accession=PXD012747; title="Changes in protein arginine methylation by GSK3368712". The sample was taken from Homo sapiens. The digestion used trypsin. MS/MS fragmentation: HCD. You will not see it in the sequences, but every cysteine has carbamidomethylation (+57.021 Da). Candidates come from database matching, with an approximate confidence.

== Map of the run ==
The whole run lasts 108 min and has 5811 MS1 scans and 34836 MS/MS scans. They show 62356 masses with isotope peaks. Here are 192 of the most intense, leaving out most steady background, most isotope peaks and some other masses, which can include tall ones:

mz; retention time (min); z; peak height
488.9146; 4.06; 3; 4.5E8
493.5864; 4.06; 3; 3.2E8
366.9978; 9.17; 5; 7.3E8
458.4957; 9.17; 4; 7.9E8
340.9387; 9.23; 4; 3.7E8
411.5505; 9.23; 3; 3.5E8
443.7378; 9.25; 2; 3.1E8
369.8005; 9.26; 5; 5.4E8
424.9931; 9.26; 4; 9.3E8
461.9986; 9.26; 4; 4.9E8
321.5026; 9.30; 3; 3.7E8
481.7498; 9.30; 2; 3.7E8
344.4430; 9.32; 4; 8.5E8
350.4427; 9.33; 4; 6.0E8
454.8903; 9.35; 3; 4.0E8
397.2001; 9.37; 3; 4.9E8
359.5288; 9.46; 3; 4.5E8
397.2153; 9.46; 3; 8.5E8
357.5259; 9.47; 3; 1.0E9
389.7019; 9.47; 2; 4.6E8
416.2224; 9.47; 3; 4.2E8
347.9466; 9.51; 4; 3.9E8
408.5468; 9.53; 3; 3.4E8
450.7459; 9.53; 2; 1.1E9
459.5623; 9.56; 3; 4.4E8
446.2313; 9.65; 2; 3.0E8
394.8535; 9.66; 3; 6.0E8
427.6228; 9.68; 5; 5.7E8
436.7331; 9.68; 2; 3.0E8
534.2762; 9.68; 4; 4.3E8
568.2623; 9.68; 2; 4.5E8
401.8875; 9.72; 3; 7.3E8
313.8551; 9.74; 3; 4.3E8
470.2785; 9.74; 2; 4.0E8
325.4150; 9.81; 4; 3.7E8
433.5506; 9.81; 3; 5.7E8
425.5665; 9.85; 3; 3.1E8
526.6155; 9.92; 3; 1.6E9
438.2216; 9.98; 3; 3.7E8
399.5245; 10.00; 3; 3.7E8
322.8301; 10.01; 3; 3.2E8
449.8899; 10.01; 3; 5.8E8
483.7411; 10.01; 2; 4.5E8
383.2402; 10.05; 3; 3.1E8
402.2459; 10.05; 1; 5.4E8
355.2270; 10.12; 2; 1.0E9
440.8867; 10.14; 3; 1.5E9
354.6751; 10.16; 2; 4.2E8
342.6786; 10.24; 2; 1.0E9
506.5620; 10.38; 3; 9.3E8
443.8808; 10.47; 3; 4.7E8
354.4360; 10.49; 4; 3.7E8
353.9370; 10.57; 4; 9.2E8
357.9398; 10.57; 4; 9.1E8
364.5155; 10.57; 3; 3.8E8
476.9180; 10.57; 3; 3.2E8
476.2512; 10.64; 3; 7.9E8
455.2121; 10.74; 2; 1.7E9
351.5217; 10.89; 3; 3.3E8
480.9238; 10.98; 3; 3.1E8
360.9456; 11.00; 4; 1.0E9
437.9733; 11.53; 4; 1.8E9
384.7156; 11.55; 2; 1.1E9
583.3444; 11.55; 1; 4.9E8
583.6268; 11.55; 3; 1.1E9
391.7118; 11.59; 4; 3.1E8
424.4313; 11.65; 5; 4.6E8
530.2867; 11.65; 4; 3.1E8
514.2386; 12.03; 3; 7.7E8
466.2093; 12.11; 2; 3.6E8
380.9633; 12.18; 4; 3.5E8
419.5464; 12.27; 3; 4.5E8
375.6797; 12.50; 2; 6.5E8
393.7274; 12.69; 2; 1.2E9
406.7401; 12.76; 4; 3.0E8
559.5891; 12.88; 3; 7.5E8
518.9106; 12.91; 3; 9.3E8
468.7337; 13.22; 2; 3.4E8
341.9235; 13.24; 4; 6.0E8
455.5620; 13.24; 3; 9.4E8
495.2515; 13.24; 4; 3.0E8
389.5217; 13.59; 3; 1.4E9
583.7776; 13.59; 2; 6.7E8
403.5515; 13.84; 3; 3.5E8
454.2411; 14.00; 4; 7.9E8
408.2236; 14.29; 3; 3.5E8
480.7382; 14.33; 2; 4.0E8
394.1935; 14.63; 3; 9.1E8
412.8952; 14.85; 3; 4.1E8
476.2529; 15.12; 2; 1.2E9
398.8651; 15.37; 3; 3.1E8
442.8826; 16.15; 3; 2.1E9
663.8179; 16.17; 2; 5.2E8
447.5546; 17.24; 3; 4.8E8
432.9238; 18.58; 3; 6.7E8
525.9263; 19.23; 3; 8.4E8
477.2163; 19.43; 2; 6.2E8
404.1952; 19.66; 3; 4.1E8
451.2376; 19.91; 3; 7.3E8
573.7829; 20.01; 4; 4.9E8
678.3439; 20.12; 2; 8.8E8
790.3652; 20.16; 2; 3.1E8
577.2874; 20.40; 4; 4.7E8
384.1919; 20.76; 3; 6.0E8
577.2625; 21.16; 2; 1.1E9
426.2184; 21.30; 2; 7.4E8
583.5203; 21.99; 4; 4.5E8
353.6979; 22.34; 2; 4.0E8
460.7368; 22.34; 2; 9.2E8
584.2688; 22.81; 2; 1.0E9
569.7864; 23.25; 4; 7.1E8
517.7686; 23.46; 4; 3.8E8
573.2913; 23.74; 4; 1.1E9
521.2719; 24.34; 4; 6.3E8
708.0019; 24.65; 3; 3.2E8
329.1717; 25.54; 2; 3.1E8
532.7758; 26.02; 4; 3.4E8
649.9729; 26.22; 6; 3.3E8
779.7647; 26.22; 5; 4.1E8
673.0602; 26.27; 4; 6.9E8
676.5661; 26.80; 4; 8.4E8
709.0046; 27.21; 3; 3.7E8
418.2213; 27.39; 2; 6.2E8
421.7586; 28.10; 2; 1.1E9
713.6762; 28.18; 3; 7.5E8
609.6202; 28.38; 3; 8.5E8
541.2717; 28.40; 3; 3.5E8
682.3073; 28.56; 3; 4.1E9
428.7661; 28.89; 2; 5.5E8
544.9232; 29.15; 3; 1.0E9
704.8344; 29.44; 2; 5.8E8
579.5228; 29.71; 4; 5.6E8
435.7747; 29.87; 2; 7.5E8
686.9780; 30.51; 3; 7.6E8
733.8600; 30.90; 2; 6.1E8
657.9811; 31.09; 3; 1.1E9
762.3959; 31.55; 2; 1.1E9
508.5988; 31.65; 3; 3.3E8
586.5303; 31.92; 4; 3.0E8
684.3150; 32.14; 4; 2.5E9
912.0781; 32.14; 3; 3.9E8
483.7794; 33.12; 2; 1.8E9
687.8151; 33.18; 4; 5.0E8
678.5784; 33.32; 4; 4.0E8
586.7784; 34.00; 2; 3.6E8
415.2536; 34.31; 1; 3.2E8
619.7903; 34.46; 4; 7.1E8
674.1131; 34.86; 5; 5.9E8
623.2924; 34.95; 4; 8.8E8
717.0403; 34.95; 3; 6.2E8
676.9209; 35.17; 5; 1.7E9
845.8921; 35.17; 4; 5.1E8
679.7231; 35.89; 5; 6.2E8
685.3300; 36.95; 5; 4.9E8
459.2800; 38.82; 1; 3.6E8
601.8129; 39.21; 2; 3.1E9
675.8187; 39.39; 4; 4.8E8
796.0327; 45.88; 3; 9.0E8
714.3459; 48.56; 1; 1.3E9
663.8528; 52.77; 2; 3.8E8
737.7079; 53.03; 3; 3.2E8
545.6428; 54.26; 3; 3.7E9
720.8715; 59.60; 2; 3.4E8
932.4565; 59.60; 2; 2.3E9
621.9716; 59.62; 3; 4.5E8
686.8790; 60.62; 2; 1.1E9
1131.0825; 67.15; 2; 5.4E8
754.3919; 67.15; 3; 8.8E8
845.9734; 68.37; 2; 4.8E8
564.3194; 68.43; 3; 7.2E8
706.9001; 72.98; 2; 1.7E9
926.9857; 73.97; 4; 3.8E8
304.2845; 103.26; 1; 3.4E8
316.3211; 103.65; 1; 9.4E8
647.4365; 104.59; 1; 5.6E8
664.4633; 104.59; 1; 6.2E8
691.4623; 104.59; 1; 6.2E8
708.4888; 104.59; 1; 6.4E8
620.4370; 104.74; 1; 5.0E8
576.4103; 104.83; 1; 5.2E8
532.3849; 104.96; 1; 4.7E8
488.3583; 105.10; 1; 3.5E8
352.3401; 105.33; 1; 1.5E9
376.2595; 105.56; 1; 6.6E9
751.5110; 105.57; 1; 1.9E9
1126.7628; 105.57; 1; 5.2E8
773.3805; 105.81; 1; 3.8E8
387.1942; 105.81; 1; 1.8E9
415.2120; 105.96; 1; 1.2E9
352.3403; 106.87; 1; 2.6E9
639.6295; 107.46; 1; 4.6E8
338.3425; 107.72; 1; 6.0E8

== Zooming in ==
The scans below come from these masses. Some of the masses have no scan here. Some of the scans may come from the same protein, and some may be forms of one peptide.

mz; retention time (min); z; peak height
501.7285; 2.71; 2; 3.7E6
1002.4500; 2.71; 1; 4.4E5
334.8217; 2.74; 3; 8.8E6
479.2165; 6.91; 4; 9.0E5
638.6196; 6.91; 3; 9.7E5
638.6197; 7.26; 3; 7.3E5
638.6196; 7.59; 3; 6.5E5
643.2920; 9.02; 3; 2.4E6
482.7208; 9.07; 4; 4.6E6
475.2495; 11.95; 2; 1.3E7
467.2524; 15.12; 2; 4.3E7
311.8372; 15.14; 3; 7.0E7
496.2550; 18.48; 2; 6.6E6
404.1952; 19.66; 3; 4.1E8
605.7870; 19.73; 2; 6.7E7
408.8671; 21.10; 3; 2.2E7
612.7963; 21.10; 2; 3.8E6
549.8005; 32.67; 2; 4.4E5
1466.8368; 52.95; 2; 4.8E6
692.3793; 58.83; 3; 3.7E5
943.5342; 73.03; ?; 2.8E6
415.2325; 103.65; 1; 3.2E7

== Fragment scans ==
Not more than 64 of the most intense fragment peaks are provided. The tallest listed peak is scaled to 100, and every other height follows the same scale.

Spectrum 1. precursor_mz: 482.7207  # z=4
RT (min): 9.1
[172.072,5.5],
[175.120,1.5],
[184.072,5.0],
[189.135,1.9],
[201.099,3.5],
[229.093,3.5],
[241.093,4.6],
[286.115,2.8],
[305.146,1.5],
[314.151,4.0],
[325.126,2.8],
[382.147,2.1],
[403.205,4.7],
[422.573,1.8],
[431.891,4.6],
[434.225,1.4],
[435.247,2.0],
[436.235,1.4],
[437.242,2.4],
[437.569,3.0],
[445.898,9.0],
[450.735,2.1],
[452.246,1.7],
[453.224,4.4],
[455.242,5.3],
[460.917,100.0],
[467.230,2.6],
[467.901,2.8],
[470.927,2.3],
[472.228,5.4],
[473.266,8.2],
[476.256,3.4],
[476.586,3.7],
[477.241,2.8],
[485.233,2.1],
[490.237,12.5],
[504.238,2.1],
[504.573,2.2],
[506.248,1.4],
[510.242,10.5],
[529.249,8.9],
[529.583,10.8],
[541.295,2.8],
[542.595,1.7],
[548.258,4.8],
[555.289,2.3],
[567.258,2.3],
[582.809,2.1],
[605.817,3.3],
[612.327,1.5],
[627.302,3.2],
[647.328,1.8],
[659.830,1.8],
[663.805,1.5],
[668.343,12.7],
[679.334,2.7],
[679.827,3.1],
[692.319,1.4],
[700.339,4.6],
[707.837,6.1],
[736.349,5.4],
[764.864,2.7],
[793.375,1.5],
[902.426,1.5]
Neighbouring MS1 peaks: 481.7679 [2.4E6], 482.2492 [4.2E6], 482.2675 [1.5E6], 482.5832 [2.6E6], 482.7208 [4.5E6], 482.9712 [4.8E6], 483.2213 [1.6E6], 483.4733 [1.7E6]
Sequences that fit:
1) GGGGGGGGGGGGGR(me2)GGGGFHSGGNR (likely)
Source protein: rRNA 2'-O-methyltransferase fibrillarin (FBL, P22087), if the peptide is right
Peak labels: 172.07 -> b3 | 175.12 -> y1 | 201.10 -> a4 | 229.09 -> b4 | 286.12 -> b5 | 305.15 -> y6-H2O^2+ | 314.15 -> y6^2+ | 325.13 -> b6-H2O | 382.15 -> b7-H2O | 403.21 -> y4 | 453.22 -> y15^3+ | 472.23 -> y16^3+ | 490.24 -> y5 | 510.24 -> y18^3+ | 529.25 -> y19^3+ | 529.58 -> y19^3+ 13C | 548.26 -> y20^3+ | 567.26 -> y21^3+ | 627.30 -> y6 | 679.33 -> y15^2+ | 707.84 -> y16^2+ | 736.35 -> y17^2+ | 764.86 -> y18^2+ | 793.38 -> y19^2+

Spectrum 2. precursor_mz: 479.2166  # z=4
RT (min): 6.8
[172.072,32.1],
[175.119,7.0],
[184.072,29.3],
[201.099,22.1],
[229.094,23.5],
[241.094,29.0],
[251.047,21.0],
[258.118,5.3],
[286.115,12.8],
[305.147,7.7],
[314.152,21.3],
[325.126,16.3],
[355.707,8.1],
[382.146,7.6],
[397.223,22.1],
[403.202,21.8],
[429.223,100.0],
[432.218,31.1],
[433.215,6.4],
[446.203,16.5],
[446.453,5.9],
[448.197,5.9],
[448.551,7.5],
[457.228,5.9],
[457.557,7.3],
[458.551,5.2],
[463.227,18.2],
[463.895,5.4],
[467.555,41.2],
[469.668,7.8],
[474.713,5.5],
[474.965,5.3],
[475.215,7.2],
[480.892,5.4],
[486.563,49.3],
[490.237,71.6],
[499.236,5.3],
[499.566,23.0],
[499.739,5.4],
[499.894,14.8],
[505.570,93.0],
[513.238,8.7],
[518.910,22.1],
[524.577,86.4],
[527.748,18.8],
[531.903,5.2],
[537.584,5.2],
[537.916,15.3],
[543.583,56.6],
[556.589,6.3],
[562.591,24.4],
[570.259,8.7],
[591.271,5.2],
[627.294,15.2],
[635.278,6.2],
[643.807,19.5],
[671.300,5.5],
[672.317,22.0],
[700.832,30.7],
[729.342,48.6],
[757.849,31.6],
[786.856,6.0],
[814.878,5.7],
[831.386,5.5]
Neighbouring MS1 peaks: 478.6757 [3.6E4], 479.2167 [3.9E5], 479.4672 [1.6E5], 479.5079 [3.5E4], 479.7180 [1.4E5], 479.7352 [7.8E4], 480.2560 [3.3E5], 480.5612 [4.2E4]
Sequences that fit:
1) GGGGGGGGGGGGGR(me)GGGGFHSGGNR (near certain)
Source protein: rRNA 2'-O-methyltransferase fibrillarin (FBL, P22087)
Peak labels: 172.07 -> b3 | 175.12 -> y1 | 201.10 -> a4 | 229.09 -> b4 | 258.12 -> a5 | 286.12 -> b5 | 305.15 -> y6-H2O^2+ | 314.15 -> y6^2+ | 325.13 -> b6-H2O | 382.15 -> b7-H2O | 403.20 -> y4 | 448.20 -> b14-NH3^2+ | 448.55 -> y15^3+ | 467.56 -> y16^3+ | 474.71 -> precursor-H2O^4+ | 474.97 -> precursor-NH3^4+ | 475.22 -> precursor-NH3^4+ 13C | 486.56 -> y17^3+ | 490.24 -> y5 | 505.57 -> y18^3+ | 524.58 -> y19^3+ | 543.58 -> y20^3+ | 562.59 -> y21^3+ | 627.29 -> y6 | 635.28 -> b19-H2O^2+ | 643.81 -> y14^2+ | 672.32 -> y15^2+ | 700.83 -> y16^2+ | 729.34 -> y17^2+ | 757.85 -> y18^2+ | 814.88 -> y20^2+ | 831.39 -> y8

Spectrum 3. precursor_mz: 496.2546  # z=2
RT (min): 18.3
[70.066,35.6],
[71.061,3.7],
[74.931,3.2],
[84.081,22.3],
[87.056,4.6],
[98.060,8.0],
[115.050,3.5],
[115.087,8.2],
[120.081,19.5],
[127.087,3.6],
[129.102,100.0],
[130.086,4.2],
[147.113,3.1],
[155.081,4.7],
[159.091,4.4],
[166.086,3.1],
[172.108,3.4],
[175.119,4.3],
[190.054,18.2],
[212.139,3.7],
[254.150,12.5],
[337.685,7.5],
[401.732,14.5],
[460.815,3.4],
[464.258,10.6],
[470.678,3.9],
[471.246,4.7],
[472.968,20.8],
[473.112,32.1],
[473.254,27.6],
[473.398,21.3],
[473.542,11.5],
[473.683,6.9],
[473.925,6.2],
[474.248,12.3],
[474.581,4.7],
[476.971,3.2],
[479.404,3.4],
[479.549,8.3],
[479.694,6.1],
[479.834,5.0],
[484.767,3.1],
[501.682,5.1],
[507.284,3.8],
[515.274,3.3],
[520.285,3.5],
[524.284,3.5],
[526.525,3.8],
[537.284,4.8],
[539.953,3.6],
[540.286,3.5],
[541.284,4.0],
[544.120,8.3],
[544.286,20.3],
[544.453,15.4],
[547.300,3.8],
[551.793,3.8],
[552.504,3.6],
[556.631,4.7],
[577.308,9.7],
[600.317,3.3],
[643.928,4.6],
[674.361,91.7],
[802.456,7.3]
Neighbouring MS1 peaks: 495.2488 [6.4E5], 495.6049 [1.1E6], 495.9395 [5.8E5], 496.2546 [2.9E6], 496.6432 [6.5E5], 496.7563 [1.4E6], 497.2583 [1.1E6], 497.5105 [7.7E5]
Sequences that fit:
1) (ac)-M(ox)KPGFSPR(me) (very likely)
Source protein: rRNA 2'-O-methyltransferase fibrillarin (FBL, P22087)
Peak labels: 70.07 -> imm P | 84.08 -> imm K-NH3 | 120.08 -> imm F | 172.11 -> y1-NH3 | 190.05 -> b1 | 254.15 -> b2-CH4SO | 337.69 -> y6^2+ | 401.73 -> y7^2+ | 464.26 -> precursor-CH4SO^2+ | 520.29 -> y4 | 577.31 -> y5 | 674.36 -> y6 | 802.46 -> y7

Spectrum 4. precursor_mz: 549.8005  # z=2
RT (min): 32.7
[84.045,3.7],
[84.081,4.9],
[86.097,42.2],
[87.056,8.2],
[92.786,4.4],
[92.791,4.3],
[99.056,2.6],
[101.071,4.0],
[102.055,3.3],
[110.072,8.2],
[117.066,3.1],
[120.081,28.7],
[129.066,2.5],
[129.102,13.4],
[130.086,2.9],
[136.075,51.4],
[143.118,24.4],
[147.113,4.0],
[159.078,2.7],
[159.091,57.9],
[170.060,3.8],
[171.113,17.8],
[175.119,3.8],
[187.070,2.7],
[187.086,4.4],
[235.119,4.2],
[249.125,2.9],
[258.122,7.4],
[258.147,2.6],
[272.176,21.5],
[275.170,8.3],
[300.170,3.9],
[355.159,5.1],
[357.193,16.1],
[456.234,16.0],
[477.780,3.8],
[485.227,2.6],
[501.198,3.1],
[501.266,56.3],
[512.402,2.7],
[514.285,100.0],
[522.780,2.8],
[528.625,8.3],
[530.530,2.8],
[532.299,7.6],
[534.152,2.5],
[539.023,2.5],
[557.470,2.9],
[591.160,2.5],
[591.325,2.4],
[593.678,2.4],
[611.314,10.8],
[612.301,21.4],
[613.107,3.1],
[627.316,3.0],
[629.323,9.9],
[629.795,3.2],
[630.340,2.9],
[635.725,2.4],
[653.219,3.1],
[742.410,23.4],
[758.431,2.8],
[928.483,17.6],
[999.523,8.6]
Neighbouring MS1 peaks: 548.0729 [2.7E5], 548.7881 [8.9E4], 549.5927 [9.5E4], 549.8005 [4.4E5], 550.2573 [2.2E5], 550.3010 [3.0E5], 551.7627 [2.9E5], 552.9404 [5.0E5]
Sequences that fit:
1) VAWIQPEQK (near certain)
Source protein: Terminal nucleotidyltransferase 4A (TENT4A, Q5XG87)
Peak labels: 84.05 -> imm E-H2O | 84.08 -> imm K-NH3 | 86.10 -> imm L/I | 101.07 -> imm Q | 102.06 -> imm E | 129.10 -> y1-H2O | 130.09 -> y1-NH3 | 143.12 -> a2 | 147.11 -> y1 | 159.09 -> imm W | 171.11 -> b2 | 258.12 -> internal AW | 258.15 -> y2-NH3 | 272.18 -> internal WI-CO | 275.17 -> y2 | 300.17 -> internal WI | 355.16 -> internal QPE | 357.19 -> b3 | 456.23 -> y7-NH3^2+ | 501.27 -> y4 | 611.31 -> y5-H2O | 612.30 -> y5-NH3 | 629.32 -> y5 | 742.41 -> y6 | 928.48 -> y7 | 999.52 -> y8

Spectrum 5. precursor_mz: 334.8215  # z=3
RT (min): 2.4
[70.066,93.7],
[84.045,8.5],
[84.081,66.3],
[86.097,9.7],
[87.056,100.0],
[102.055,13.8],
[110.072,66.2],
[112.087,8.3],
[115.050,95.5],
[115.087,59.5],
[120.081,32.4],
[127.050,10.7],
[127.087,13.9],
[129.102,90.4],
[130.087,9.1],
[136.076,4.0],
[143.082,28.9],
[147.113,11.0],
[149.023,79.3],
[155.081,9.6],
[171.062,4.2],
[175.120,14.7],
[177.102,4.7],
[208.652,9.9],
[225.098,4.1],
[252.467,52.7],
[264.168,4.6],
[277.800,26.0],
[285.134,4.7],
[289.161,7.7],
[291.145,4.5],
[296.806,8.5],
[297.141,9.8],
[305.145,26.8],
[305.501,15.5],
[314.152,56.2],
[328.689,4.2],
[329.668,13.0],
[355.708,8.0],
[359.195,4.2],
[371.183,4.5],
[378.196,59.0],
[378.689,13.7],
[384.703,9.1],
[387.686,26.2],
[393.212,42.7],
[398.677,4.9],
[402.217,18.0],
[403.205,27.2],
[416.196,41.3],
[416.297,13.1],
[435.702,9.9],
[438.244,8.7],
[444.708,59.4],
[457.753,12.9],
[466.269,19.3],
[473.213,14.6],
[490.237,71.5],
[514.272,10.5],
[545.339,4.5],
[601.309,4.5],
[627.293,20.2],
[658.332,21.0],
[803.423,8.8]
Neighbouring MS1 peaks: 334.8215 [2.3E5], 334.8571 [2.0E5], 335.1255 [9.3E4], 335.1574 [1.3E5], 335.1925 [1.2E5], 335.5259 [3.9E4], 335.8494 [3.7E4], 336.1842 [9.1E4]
Compared with scan 2, the neutral mass is about 911.39 Da lighter. The peaks in common include scan 2's y1, y4, y5, y6 and y6^2+.
Sequences that fit:
1) GGGGFHSGGNR (near certain)
Source protein: rRNA 2'-O-methyltransferase fibrillarin (FBL, P22087)
Peak labels: 87.06 -> a2 | 110.07 -> imm H | 112.09 -> imm R-NH3 | 115.05 -> b2 | 120.08 -> imm F | 175.12 -> y1 | 225.10 -> internal HS | 277.80 -> y8^3+ | 285.13 -> internal FH | 289.16 -> y2 | 296.81 -> y9^3+ | 305.15 -> y6-H2O^2+ | 314.15 -> y6^2+ | 387.69 -> y7^2+ | 403.21 -> y4 | 416.20 -> y8^2+ | 435.70 -> y9-H2O^2+ | 444.71 -> y9^2+ | 490.24 -> y5 | 627.29 -> y6

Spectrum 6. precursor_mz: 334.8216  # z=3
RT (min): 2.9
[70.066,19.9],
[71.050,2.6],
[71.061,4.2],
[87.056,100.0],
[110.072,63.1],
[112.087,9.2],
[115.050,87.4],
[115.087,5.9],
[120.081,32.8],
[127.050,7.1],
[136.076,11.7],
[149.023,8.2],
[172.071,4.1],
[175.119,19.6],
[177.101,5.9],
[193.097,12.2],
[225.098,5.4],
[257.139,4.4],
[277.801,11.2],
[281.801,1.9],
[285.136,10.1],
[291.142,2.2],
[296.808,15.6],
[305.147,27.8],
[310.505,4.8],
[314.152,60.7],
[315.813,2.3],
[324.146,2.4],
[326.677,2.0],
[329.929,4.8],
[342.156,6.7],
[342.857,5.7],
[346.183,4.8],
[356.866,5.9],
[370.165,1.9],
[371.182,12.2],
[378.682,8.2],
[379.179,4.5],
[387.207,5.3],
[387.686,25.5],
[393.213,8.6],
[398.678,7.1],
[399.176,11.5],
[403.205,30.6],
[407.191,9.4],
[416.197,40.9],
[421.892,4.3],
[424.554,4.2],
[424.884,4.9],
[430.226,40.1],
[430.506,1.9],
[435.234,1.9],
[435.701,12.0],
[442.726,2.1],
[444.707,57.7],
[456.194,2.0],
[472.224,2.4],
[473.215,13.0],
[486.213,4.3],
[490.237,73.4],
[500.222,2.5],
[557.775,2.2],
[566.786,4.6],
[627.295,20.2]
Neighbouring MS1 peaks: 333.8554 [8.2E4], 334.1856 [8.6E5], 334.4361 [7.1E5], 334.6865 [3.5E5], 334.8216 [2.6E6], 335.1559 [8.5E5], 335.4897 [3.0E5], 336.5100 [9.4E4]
Same precursor as scan 5. Shared peaks include that scan's y5, y6, y6^2+, y7^2+, y8^2+, y8^3+, y9^2+ and y9^3+.
Sequences that fit:
1) GGGGFHSGGNR (near certain)
Source protein: rRNA 2'-O-methyltransferase fibrillarin (FBL, P22087)
Peak labels: 87.06 -> a2 | 110.07 -> imm H | 112.09 -> imm R-NH3 | 115.05 -> b2 | 120.08 -> imm F | 172.07 -> b3 | 175.12 -> y1 | 225.10 -> internal HS | 257.14 -> internal FH-CO | 277.80 -> y8^3+ | 285.14 -> internal FH | 296.81 -> y9^3+ | 305.15 -> y6-H2O^2+ | 314.15 -> y6^2+ | 315.81 -> y10^3+ | 342.16 -> internal GFH | 346.18 -> y3 | 378.68 -> y7-H2O^2+ | 387.69 -> y7^2+ | 399.18 -> internal GGFH | 403.21 -> y4 | 407.19 -> y8-H2O^2+ | 416.20 -> y8^2+ | 435.70 -> y9-H2O^2+ | 444.71 -> y9^2+ | 472.22 -> y5-H2O | 473.22 -> y10^2+ | 490.24 -> y5 | 627.30 -> y6

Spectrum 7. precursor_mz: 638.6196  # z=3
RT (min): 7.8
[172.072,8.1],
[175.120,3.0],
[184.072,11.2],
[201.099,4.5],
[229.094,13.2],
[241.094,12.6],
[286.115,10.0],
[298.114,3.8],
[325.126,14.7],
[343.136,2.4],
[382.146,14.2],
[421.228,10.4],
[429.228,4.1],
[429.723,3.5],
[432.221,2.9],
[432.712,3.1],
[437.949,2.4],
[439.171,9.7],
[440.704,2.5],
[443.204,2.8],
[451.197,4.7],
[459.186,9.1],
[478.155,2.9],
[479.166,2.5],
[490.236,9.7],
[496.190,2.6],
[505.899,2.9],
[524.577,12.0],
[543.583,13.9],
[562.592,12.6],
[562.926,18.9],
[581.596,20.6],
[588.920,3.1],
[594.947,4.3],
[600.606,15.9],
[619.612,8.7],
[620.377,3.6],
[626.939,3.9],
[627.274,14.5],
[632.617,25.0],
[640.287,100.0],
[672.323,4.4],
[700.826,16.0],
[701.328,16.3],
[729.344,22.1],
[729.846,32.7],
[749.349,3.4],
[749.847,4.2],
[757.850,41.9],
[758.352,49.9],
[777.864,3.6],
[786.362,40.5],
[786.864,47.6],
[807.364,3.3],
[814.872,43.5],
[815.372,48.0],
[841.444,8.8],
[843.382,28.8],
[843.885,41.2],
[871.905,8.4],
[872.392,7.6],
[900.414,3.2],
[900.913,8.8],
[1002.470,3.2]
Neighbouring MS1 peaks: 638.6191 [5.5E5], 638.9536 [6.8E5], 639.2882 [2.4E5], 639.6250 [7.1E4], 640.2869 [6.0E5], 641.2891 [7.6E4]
The same neutral mass as scan 2, at another charge. The peaks in common include that scan's b5, y1, y5, y15^2+, y16^2+, y17^2+, y18^2+ and y20^2+.
Sequences that fit:
1) GGGGGGGGGGGGGR(me)GGGGFHSGGNR (near certain)
Source protein: rRNA 2'-O-methyltransferase fibrillarin (FBL, P22087)
Peak labels: 172.07 -> b3 | 175.12 -> y1 | 201.10 -> a4 | 229.09 -> b4 | 286.12 -> b5 | 325.13 -> b6-H2O | 343.14 -> b6 | 382.15 -> b7-H2O | 439.17 -> b8-H2O | 490.24 -> y5 | 496.19 -> b9-H2O | 581.60 -> y22^3+ | 600.61 -> y23^3+ | 619.61 -> y24^3+ | 632.62 -> precursor-H2O^3+ | 672.32 -> y15^2+ | 700.83 -> y16^2+ | 701.33 -> y16^2+ 13C | 729.34 -> y17^2+ | 729.85 -> y17^2+ 13C | 749.35 -> y18-NH3^2+ | 749.85 -> y18-NH3^2+ 13C | 757.85 -> y18^2+ | 758.35 -> y18^2+ 13C | 786.36 -> y19^2+ | 786.86 -> y19^2+ 13C | 814.87 -> y20^2+ | 815.37 -> y20^2+ 13C | 843.38 -> y21^2+ | 843.89 -> y21^2+ 13C | 871.91 -> y22^2+ | 900.41 -> y23^2+ | 1002.47 -> y11

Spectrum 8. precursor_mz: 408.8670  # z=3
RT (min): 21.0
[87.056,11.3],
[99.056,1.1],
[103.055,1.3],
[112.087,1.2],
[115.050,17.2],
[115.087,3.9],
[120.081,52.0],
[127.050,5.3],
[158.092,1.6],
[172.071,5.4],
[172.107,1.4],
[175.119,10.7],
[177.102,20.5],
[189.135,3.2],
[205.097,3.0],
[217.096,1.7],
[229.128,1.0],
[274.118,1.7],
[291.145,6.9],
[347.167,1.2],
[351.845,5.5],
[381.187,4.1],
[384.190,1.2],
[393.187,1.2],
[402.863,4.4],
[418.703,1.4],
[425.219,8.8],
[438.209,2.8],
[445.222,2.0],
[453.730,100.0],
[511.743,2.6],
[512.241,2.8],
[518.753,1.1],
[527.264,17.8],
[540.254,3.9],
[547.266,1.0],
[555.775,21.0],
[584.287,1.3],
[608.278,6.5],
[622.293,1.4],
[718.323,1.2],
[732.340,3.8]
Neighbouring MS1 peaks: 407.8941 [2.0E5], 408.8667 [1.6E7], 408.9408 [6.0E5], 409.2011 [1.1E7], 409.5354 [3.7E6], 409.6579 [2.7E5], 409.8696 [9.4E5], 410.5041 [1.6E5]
Sequences that fit:
1) GGGFGGR(me2)GGFGDR (very likely)
Source protein: rRNA 2'-O-methyltransferase fibrillarin (FBL, P22087)
Peak labels: 87.06 -> a2 | 112.09 -> imm R-NH3 | 115.05 -> b2 | 120.08 -> imm F | 158.09 -> y1-NH3 | 172.07 -> b3 | 175.12 -> y1 | 177.10 -> internal GF-CO | 205.10 -> internal GF | 347.17 -> y3 | 351.85 -> y10^3+ | 402.86 -> precursor-H2O^3+ | 425.22 -> y8^2+ | 453.73 -> y9^2+ | 518.75 -> y10-NH3^2+ | 527.26 -> y10^2+ | 547.27 -> y11-NH3^2+ | 555.78 -> y11^2+ | 584.29 -> y12^2+ | 608.28 -> y6

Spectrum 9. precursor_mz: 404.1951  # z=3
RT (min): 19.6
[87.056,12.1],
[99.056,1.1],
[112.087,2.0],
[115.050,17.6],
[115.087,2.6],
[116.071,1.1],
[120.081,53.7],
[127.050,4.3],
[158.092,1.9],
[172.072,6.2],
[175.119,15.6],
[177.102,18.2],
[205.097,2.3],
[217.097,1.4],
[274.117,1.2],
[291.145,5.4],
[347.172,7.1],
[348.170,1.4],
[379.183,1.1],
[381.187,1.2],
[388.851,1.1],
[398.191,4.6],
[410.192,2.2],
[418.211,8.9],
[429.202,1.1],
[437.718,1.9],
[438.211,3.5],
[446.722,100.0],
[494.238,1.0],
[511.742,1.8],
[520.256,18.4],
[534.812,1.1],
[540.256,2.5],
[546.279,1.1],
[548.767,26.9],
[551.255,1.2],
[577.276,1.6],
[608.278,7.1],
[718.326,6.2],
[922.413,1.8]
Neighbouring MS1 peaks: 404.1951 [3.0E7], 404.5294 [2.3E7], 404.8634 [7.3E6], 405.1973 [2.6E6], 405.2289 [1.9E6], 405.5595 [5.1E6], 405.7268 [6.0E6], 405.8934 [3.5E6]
Relative to scan 8, the neutral mass is about 14.02 Da lighter. The peaks in common include that scan's b2, b3, y1 and y6. Moved by the same mass, divided by the ion's charge: scan 8's y8^2+ to 418.21, y9^2+ to 446.72, y10^2+ to 520.26, y10^3+ to 347.17, y11^2+ to 548.77.
Sequences that fit:
1) GGGFGGR(me)GGFGDR (near certain)
Source protein: rRNA 2'-O-methyltransferase fibrillarin (FBL, P22087)
Peak labels: 87.06 -> a2 | 112.09 -> imm R-NH3 | 115.05 -> b2 | 120.08 -> imm F | 158.09 -> y1-NH3 | 172.07 -> b3 | 175.12 -> y1 | 177.10 -> internal GF-CO | 205.10 -> internal GF | 347.17 -> y10^3+ | 381.19 -> y7-NH3^2+ | 398.19 -> precursor-H2O^3+ | 418.21 -> y8^2+ | 437.72 -> y9-H2O^2+ | 438.21 -> y9-NH3^2+ | 446.72 -> y9^2+ | 494.24 -> y4 | 511.74 -> y10-NH3^2+ | 520.26 -> y10^2+ | 540.26 -> y11-NH3^2+ | 548.77 -> y11^2+ | 551.26 -> y5 | 577.28 -> y12^2+ | 608.28 -> y6

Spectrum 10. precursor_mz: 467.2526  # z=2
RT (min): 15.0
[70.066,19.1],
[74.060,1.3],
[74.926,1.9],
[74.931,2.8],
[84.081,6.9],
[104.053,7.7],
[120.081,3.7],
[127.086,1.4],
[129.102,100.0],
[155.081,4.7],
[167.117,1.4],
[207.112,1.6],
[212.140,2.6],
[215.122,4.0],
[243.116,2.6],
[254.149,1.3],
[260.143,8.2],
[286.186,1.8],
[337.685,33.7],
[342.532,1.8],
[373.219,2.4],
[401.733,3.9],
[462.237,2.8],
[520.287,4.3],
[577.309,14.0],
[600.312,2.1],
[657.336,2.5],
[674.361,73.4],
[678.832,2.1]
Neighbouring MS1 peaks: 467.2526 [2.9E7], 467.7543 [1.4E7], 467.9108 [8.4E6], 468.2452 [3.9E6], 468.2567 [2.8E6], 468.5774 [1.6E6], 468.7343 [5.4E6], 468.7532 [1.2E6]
Against scan 3, this peptide measures about 58.00 Da lighter. Recurring here: scan 3's y4, y5, y6, y6^2+ and y7^2+.
Sequences that fit:
1) MKPGFSPR(me) (near certain)
Source protein: rRNA 2'-O-methyltransferase fibrillarin (FBL, P22087)
Peak labels: 70.07 -> imm P | 84.08 -> imm K-NH3 | 104.05 -> imm M | 120.08 -> imm F | 127.09 -> internal PG-CO | 155.08 -> internal PG | 243.12 -> b2-NH3 | 260.14 -> b2 | 286.19 -> y2 | 337.69 -> y6^2+ | 373.22 -> y3 | 401.73 -> y7^2+ | 520.29 -> y4 | 577.31 -> y5 | 657.34 -> y6-NH3 | 674.36 -> y6

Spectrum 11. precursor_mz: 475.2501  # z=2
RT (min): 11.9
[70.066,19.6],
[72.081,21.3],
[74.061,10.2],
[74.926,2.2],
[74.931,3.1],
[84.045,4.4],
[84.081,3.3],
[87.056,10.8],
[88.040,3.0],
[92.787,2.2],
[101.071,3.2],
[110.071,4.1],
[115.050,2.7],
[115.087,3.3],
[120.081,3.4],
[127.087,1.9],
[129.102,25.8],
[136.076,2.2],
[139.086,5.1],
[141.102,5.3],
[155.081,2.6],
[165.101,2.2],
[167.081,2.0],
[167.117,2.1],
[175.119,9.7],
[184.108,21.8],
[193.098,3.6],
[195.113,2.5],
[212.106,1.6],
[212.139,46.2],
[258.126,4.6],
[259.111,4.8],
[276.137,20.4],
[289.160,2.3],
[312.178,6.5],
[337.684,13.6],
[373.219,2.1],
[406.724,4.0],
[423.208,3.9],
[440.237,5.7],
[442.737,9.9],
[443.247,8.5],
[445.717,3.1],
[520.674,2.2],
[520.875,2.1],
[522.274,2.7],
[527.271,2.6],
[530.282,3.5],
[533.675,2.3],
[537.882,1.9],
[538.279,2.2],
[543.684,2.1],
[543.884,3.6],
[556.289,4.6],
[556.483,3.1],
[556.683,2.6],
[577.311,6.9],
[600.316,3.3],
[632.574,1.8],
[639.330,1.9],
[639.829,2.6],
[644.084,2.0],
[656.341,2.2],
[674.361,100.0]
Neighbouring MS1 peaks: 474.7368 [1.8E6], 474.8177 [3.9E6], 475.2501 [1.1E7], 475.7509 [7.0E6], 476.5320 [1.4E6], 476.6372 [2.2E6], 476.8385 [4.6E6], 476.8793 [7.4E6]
Compared with scan 10, this peptide measures about 16.00 Da heavier. Shared peaks include scan 10's y3, y5, y6 and y6^2+. Moved by the same mass: that scan's b2 to 276.14.
Sequences that fit:
1) M(ox)KPGFSPR(me) (likely)
Source protein: rRNA 2'-O-methyltransferase fibrillarin (FBL, P22087), if the peptide is right
Peak labels: 70.07 -> imm P | 84.08 -> imm K-NH3 | 120.08 -> imm F | 212.14 -> b2-CH4SO | 258.13 -> b2-H2O | 259.11 -> b2-NH3 | 276.14 -> b2 | 289.16 -> y5^2+ | 337.68 -> y6^2+ | 373.22 -> y3 | 443.25 -> precursor-CH4SO^2+ | 577.31 -> y5 | 600.32 -> b6-CH4SO | 674.36 -> y6

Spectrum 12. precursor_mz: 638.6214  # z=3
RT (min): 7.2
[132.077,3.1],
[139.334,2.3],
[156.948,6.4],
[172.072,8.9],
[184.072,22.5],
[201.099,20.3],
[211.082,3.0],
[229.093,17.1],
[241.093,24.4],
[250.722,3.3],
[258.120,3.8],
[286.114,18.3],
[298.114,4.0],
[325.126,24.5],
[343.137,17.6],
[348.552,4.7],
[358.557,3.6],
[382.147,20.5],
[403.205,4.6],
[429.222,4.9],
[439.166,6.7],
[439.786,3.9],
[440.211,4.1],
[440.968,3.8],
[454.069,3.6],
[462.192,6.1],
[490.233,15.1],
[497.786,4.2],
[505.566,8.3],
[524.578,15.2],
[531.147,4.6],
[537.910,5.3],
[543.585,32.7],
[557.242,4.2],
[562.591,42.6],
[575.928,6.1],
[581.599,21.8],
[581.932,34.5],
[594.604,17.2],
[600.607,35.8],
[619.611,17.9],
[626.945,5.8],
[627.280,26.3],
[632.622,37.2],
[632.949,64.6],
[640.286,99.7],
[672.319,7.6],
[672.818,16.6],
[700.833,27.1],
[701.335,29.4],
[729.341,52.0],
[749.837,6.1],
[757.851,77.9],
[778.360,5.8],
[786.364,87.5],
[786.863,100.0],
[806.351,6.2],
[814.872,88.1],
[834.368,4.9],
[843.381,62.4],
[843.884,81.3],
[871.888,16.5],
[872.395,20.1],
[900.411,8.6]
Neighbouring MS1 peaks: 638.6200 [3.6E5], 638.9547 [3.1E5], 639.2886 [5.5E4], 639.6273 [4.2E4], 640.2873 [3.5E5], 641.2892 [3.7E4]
The same neutral mass as scan 2, at another charge and at about the same time. Shared peaks include that scan's b5, y4, y5, y15^2+, y16^2+, y17^2+, y18^2+ and y20^2+.
Sequences that fit:
1) GGGGGGGGGGGGGR(me)GGGGFHSGGNR (very likely)
Source protein: rRNA 2'-O-methyltransferase fibrillarin (FBL, P22087)
Peak labels: 172.07 -> b3 | 201.10 -> a4 | 211.08 -> b4-H2O | 229.09 -> b4 | 258.12 -> a5 | 286.11 -> b5 | 325.13 -> b6-H2O | 343.14 -> b6 | 382.15 -> b7-H2O | 403.21 -> y4 | 439.17 -> b8-H2O | 490.23 -> y5 | 581.60 -> y22^3+ | 581.93 -> y22^3+ 13C | 600.61 -> y23^3+ | 619.61 -> y24^3+ | 632.62 -> precursor-H2O^3+ | 632.95 -> precursor-NH3^3+ | 672.32 -> y15^2+ | 700.83 -> y16^2+ | 701.34 -> y16^2+ 13C | 729.34 -> y17^2+ | 757.85 -> y18^2+ | 786.36 -> y19^2+ | 786.86 -> y19^2+ 13C | 814.87 -> y20^2+ | 843.38 -> y21^2+ | 843.88 -> y21^2+ 13C | 871.89 -> y22^2+ | 872.40 -> y22^2+ 13C | 900.41 -> y23^2+

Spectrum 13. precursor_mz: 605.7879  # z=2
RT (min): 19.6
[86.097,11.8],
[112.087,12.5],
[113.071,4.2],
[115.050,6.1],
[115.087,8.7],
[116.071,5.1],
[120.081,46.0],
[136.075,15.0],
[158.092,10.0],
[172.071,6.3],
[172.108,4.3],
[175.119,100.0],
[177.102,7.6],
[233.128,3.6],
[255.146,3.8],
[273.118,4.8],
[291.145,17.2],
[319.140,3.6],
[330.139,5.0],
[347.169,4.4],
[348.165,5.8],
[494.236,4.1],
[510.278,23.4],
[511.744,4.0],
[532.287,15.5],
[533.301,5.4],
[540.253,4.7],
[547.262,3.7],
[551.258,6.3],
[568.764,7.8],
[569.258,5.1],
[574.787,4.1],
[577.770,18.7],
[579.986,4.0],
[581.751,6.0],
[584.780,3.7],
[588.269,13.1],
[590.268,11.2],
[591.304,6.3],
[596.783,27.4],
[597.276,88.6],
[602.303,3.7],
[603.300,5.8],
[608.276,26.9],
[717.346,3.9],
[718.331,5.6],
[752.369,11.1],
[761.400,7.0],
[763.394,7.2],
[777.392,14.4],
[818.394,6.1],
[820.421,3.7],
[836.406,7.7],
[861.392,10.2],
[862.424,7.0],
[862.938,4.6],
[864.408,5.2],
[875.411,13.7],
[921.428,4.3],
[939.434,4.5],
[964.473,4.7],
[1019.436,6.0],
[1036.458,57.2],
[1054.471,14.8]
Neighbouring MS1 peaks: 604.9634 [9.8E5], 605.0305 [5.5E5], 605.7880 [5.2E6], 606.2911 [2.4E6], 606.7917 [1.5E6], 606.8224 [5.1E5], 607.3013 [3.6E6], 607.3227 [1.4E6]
Same neutral mass as scan 9, at another charge and at about the same time. Recurring here: scan 9's b2, b3, y1, y4, y5 and y6.
Sequences that fit:
1) GGGFGGR(me)GGFGDR (near certain)
Source protein: rRNA 2'-O-methyltransferase fibrillarin (FBL, P22087)
Peak labels: 112.09 -> imm R-NH3 | 115.05 -> b2 | 120.08 -> imm F | 158.09 -> y1-NH3 | 172.07 -> b3 | 175.12 -> y1 | 273.12 -> y2-NH3 | 291.15 -> a4 | 319.14 -> b4 | 330.14 -> y3-NH3 | 347.17 -> y3 | 494.24 -> y4 | 511.74 -> y10-NH3^2+ | 540.25 -> y11-NH3^2+ | 551.26 -> y5 | 568.76 -> y12-NH3^2+ | 590.27 -> y6-H2O | 596.78 -> precursor-H2O^2+ | 597.28 -> precursor-NH3^2+ | 603.30 -> b7 | 608.28 -> y6 | 717.35 -> b9 | 818.39 -> y8-NH3 | 864.41 -> b10 | 875.41 -> y9-NH3 | 921.43 -> b11 | 1019.44 -> b12-NH3 | 1036.46 -> b12

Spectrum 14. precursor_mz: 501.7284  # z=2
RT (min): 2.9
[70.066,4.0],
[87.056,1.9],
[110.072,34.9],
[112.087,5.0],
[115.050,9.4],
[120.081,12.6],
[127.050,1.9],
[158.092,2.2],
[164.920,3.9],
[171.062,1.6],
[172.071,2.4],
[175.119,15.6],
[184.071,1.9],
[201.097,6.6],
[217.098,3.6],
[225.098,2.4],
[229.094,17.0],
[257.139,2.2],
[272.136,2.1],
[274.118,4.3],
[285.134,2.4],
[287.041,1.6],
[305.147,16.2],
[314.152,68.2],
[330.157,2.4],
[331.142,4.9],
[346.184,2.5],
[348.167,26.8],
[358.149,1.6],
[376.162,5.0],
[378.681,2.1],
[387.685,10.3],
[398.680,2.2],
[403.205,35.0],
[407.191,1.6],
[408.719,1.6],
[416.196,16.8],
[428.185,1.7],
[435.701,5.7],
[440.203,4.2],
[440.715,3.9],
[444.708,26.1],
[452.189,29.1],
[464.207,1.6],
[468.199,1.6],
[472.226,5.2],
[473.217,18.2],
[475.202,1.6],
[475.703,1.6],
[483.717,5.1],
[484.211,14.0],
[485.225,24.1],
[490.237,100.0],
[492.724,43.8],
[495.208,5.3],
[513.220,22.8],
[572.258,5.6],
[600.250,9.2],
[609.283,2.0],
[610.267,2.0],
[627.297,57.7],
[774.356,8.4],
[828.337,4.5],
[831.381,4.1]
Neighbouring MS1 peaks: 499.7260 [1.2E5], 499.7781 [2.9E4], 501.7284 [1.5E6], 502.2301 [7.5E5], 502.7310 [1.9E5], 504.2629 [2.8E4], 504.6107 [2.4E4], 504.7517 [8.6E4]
Same neutral mass as scan 5, in a different charge state. Shared peaks include scan 5's y1, y4, y5, y6, y6^2+, y7^2+, y8^2+ and y9^2+.
Sequences that fit:
1) GGGGFHSGGNR (near certain)
Source protein: rRNA 2'-O-methyltransferase fibrillarin (FBL, P22087)
Peak labels: 87.06 -> a2 | 110.07 -> imm H | 112.09 -> imm R-NH3 | 115.05 -> b2 | 120.08 -> imm F | 158.09 -> y1-NH3 | 172.07 -> b3 | 175.12 -> y1 | 201.10 -> a4 | 225.10 -> internal HS | 229.09 -> b4 | 257.14 -> internal FH-CO | 272.14 -> y2-NH3 | 285.13 -> internal FH | 305.15 -> y6-H2O^2+ | 314.15 -> y6^2+ | 346.18 -> y3 | 348.17 -> a5 | 358.15 -> b5-H2O | 376.16 -> b5 | 378.68 -> y7-H2O^2+ | 387.69 -> y7^2+ | 403.21 -> y4 | 407.19 -> y8-H2O^2+ | 416.20 -> y8^2+ | 435.70 -> y9-H2O^2+ | 444.71 -> y9^2+ | 464.21 -> y10-H2O^2+ | 472.23 -> y5-H2O | 473.22 -> y10^2+ | 485.23 -> a6 | 490.24 -> y5 | 492.72 -> precursor-H2O^2+ | 495.21 -> b6-H2O | 513.22 -> b6 | 572.26 -> a7 | 600.25 -> b7 | 609.28 -> y6-H2O | 610.27 -> y6-NH3 | 627.30 -> y6 | 774.36 -> y7 | 828.34 -> b10 | 831.38 -> y8

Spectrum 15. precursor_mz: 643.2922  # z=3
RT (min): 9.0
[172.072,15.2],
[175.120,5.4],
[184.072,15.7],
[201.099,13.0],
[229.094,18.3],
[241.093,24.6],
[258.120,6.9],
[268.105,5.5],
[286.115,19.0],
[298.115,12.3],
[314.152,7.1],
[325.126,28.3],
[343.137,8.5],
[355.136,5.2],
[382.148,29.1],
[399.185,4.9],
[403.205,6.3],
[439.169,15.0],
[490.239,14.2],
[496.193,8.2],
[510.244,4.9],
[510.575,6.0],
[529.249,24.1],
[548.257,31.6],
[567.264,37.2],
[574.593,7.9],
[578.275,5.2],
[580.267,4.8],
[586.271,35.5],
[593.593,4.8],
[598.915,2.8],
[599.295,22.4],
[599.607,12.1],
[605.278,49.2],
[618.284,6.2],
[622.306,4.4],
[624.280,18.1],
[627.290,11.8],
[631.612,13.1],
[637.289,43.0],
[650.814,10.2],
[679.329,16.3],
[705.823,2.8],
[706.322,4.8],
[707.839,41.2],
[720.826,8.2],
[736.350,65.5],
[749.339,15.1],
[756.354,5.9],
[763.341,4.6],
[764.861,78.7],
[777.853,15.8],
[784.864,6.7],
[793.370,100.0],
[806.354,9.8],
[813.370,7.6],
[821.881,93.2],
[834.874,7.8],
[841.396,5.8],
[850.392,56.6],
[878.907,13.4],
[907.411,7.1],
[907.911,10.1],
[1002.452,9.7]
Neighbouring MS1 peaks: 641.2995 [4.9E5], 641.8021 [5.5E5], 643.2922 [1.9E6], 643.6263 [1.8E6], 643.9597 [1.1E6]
Against scan 12, this peptide measures about 14.01 Da heavier. Shared peaks include that scan's b3, b4, b5, b6, y4 and y5. Moved by the same mass, divided by the ion's charge: that scan's y15^2+ to 679.33, y16^2+ to 707.84, y17^2+ to 736.35, y18^2+ to 764.86, y19^2+ to 793.37.
Sequences that fit:
1) GGGGGGGGGGGGGR(me2)GGGGFHSGGNR (very likely)
Source protein: rRNA 2'-O-methyltransferase fibrillarin (FBL, P22087)
Peak labels: 172.07 -> b3 | 175.12 -> y1 | 201.10 -> a4 | 229.09 -> b4 | 258.12 -> a5 | 268.11 -> b5-H2O | 286.12 -> b5 | 314.15 -> y6^2+ | 325.13 -> b6-H2O | 343.14 -> b6 | 382.15 -> b7-H2O | 403.21 -> y4 | 439.17 -> b8-H2O | 490.24 -> y5 | 496.19 -> b9-H2O | 586.27 -> y22^3+ | 605.28 -> y23^3+ | 622.31 -> y13^2+ | 627.29 -> y6 | 637.29 -> precursor-H2O^3+ | 650.81 -> y14^2+ | 679.33 -> y15^2+ | 707.84 -> y16^2+ | 736.35 -> y17^2+ | 756.35 -> y7-H2O | 763.34 -> b21^2+ | 764.86 -> y18^2+ | 784.86 -> y19-NH3^2+ | 793.37 -> y19^2+ | 813.37 -> y8-H2O | 821.88 -> y20^2+ | 850.39 -> y21^2+ | 878.91 -> y22^2+ | 907.41 -> y23^2+ | 907.91 -> y23^2+ 13C | 1002.45 -> y11

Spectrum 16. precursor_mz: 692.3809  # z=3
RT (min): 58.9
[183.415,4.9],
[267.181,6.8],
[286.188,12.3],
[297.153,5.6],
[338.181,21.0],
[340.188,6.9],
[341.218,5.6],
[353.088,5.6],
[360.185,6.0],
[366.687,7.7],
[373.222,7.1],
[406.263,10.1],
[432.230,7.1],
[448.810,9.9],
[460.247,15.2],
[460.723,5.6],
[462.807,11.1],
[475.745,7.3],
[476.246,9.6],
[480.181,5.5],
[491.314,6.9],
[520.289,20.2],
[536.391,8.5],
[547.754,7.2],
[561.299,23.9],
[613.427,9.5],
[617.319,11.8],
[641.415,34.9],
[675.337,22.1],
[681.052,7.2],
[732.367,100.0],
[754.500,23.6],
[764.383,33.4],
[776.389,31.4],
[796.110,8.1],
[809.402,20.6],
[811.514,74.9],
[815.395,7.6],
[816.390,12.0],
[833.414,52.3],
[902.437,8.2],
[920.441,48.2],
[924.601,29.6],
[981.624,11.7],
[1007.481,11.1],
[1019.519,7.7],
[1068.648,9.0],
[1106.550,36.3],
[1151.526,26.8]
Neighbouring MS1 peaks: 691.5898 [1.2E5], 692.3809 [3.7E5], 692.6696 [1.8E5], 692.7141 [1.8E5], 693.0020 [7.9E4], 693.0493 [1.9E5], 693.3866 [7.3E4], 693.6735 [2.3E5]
Sequences that fit:
1) IR(me)FPILGLGSSSGTNTSSPR(me) (very likely)
Source protein: AT-rich interactive domain-containing protein 3B (ARID3B, Q8IVW6)
Peak labels: 267.18 -> b2-NH3 | 286.19 -> y2 | 341.22 -> internal LGLG | 373.22 -> y3 | 406.26 -> b7^2+ | 460.25 -> y4 | 460.72 -> y9^2+ | 462.81 -> b8^2+ | 491.31 -> b9^2+ | 547.75 -> y11^2+ | 561.30 -> y5 | 641.42 -> b5 | 675.34 -> y6 | 754.50 -> b6 | 776.39 -> y7 | 811.51 -> b7 | 815.40 -> y8-H2O | 816.39 -> y8-NH3 | 833.41 -> y8 | 902.44 -> y9-H2O | 920.44 -> y9 | 924.60 -> b8 | 981.62 -> b9 | 1007.48 -> y10 | 1068.65 -> b10 | 1151.53 -> y12

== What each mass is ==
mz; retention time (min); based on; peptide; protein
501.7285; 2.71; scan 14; GGGGFHSGGNR; FBL
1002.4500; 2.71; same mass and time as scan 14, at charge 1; GGGGFHSGGNR; FBL
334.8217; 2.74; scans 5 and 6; GGGGFHSGGNR; FBL
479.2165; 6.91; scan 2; GGGGGGGGGGGGGR(me)GGGGFHSGGNR; FBL
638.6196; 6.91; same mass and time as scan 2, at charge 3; GGGGGGGGGGGGGR(me)GGGGFHSGGNR; FBL
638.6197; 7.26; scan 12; GGGGGGGGGGGGGR(me)GGGGFHSGGNR; FBL
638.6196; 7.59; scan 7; GGGGGGGGGGGGGR(me)GGGGFHSGGNR; FBL
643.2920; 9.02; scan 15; GGGGGGGGGGGGGR(me2)GGGGFHSGGNR; FBL
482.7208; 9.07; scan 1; GGGGGGGGGGGGGR(me2)GGGGFHSGGNR (uncertain); FBL, if the peptide is right
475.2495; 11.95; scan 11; M(ox)KPGFSPR(me) (uncertain); FBL, if the peptide is right
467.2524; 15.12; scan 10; MKPGFSPR(me); FBL
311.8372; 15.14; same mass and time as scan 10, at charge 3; MKPGFSPR(me); FBL
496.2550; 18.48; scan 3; (ac)-M(ox)KPGFSPR(me); FBL
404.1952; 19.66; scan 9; GGGFGGR(me)GGFGDR; FBL
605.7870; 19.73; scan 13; GGGFGGR(me)GGFGDR; FBL
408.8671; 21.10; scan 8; GGGFGGR(me2)GGFGDR; FBL
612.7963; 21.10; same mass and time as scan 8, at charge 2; GGGFGGR(me2)GGFGDR; FBL
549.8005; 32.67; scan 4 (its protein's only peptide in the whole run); VAWIQPEQK; TENT4A (rests on one peptide)
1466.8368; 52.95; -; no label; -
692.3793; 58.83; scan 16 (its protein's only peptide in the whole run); IR(me)FPILGLGSSSGTNTSSPR(me); ARID3B (rests on one peptide)
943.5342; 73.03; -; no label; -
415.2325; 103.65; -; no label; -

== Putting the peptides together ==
- Scans 2, 3, 5, 6, 7, 8, 9, 10, 12, 13, 14 and 15: 4 peptides of rRNA 2'-O-methyltransferase fibrillarin (FBL, P22087). These scans cover residues 1-21 and 46-70 of its 321 residues. Scans 1 and 11 may belong here too.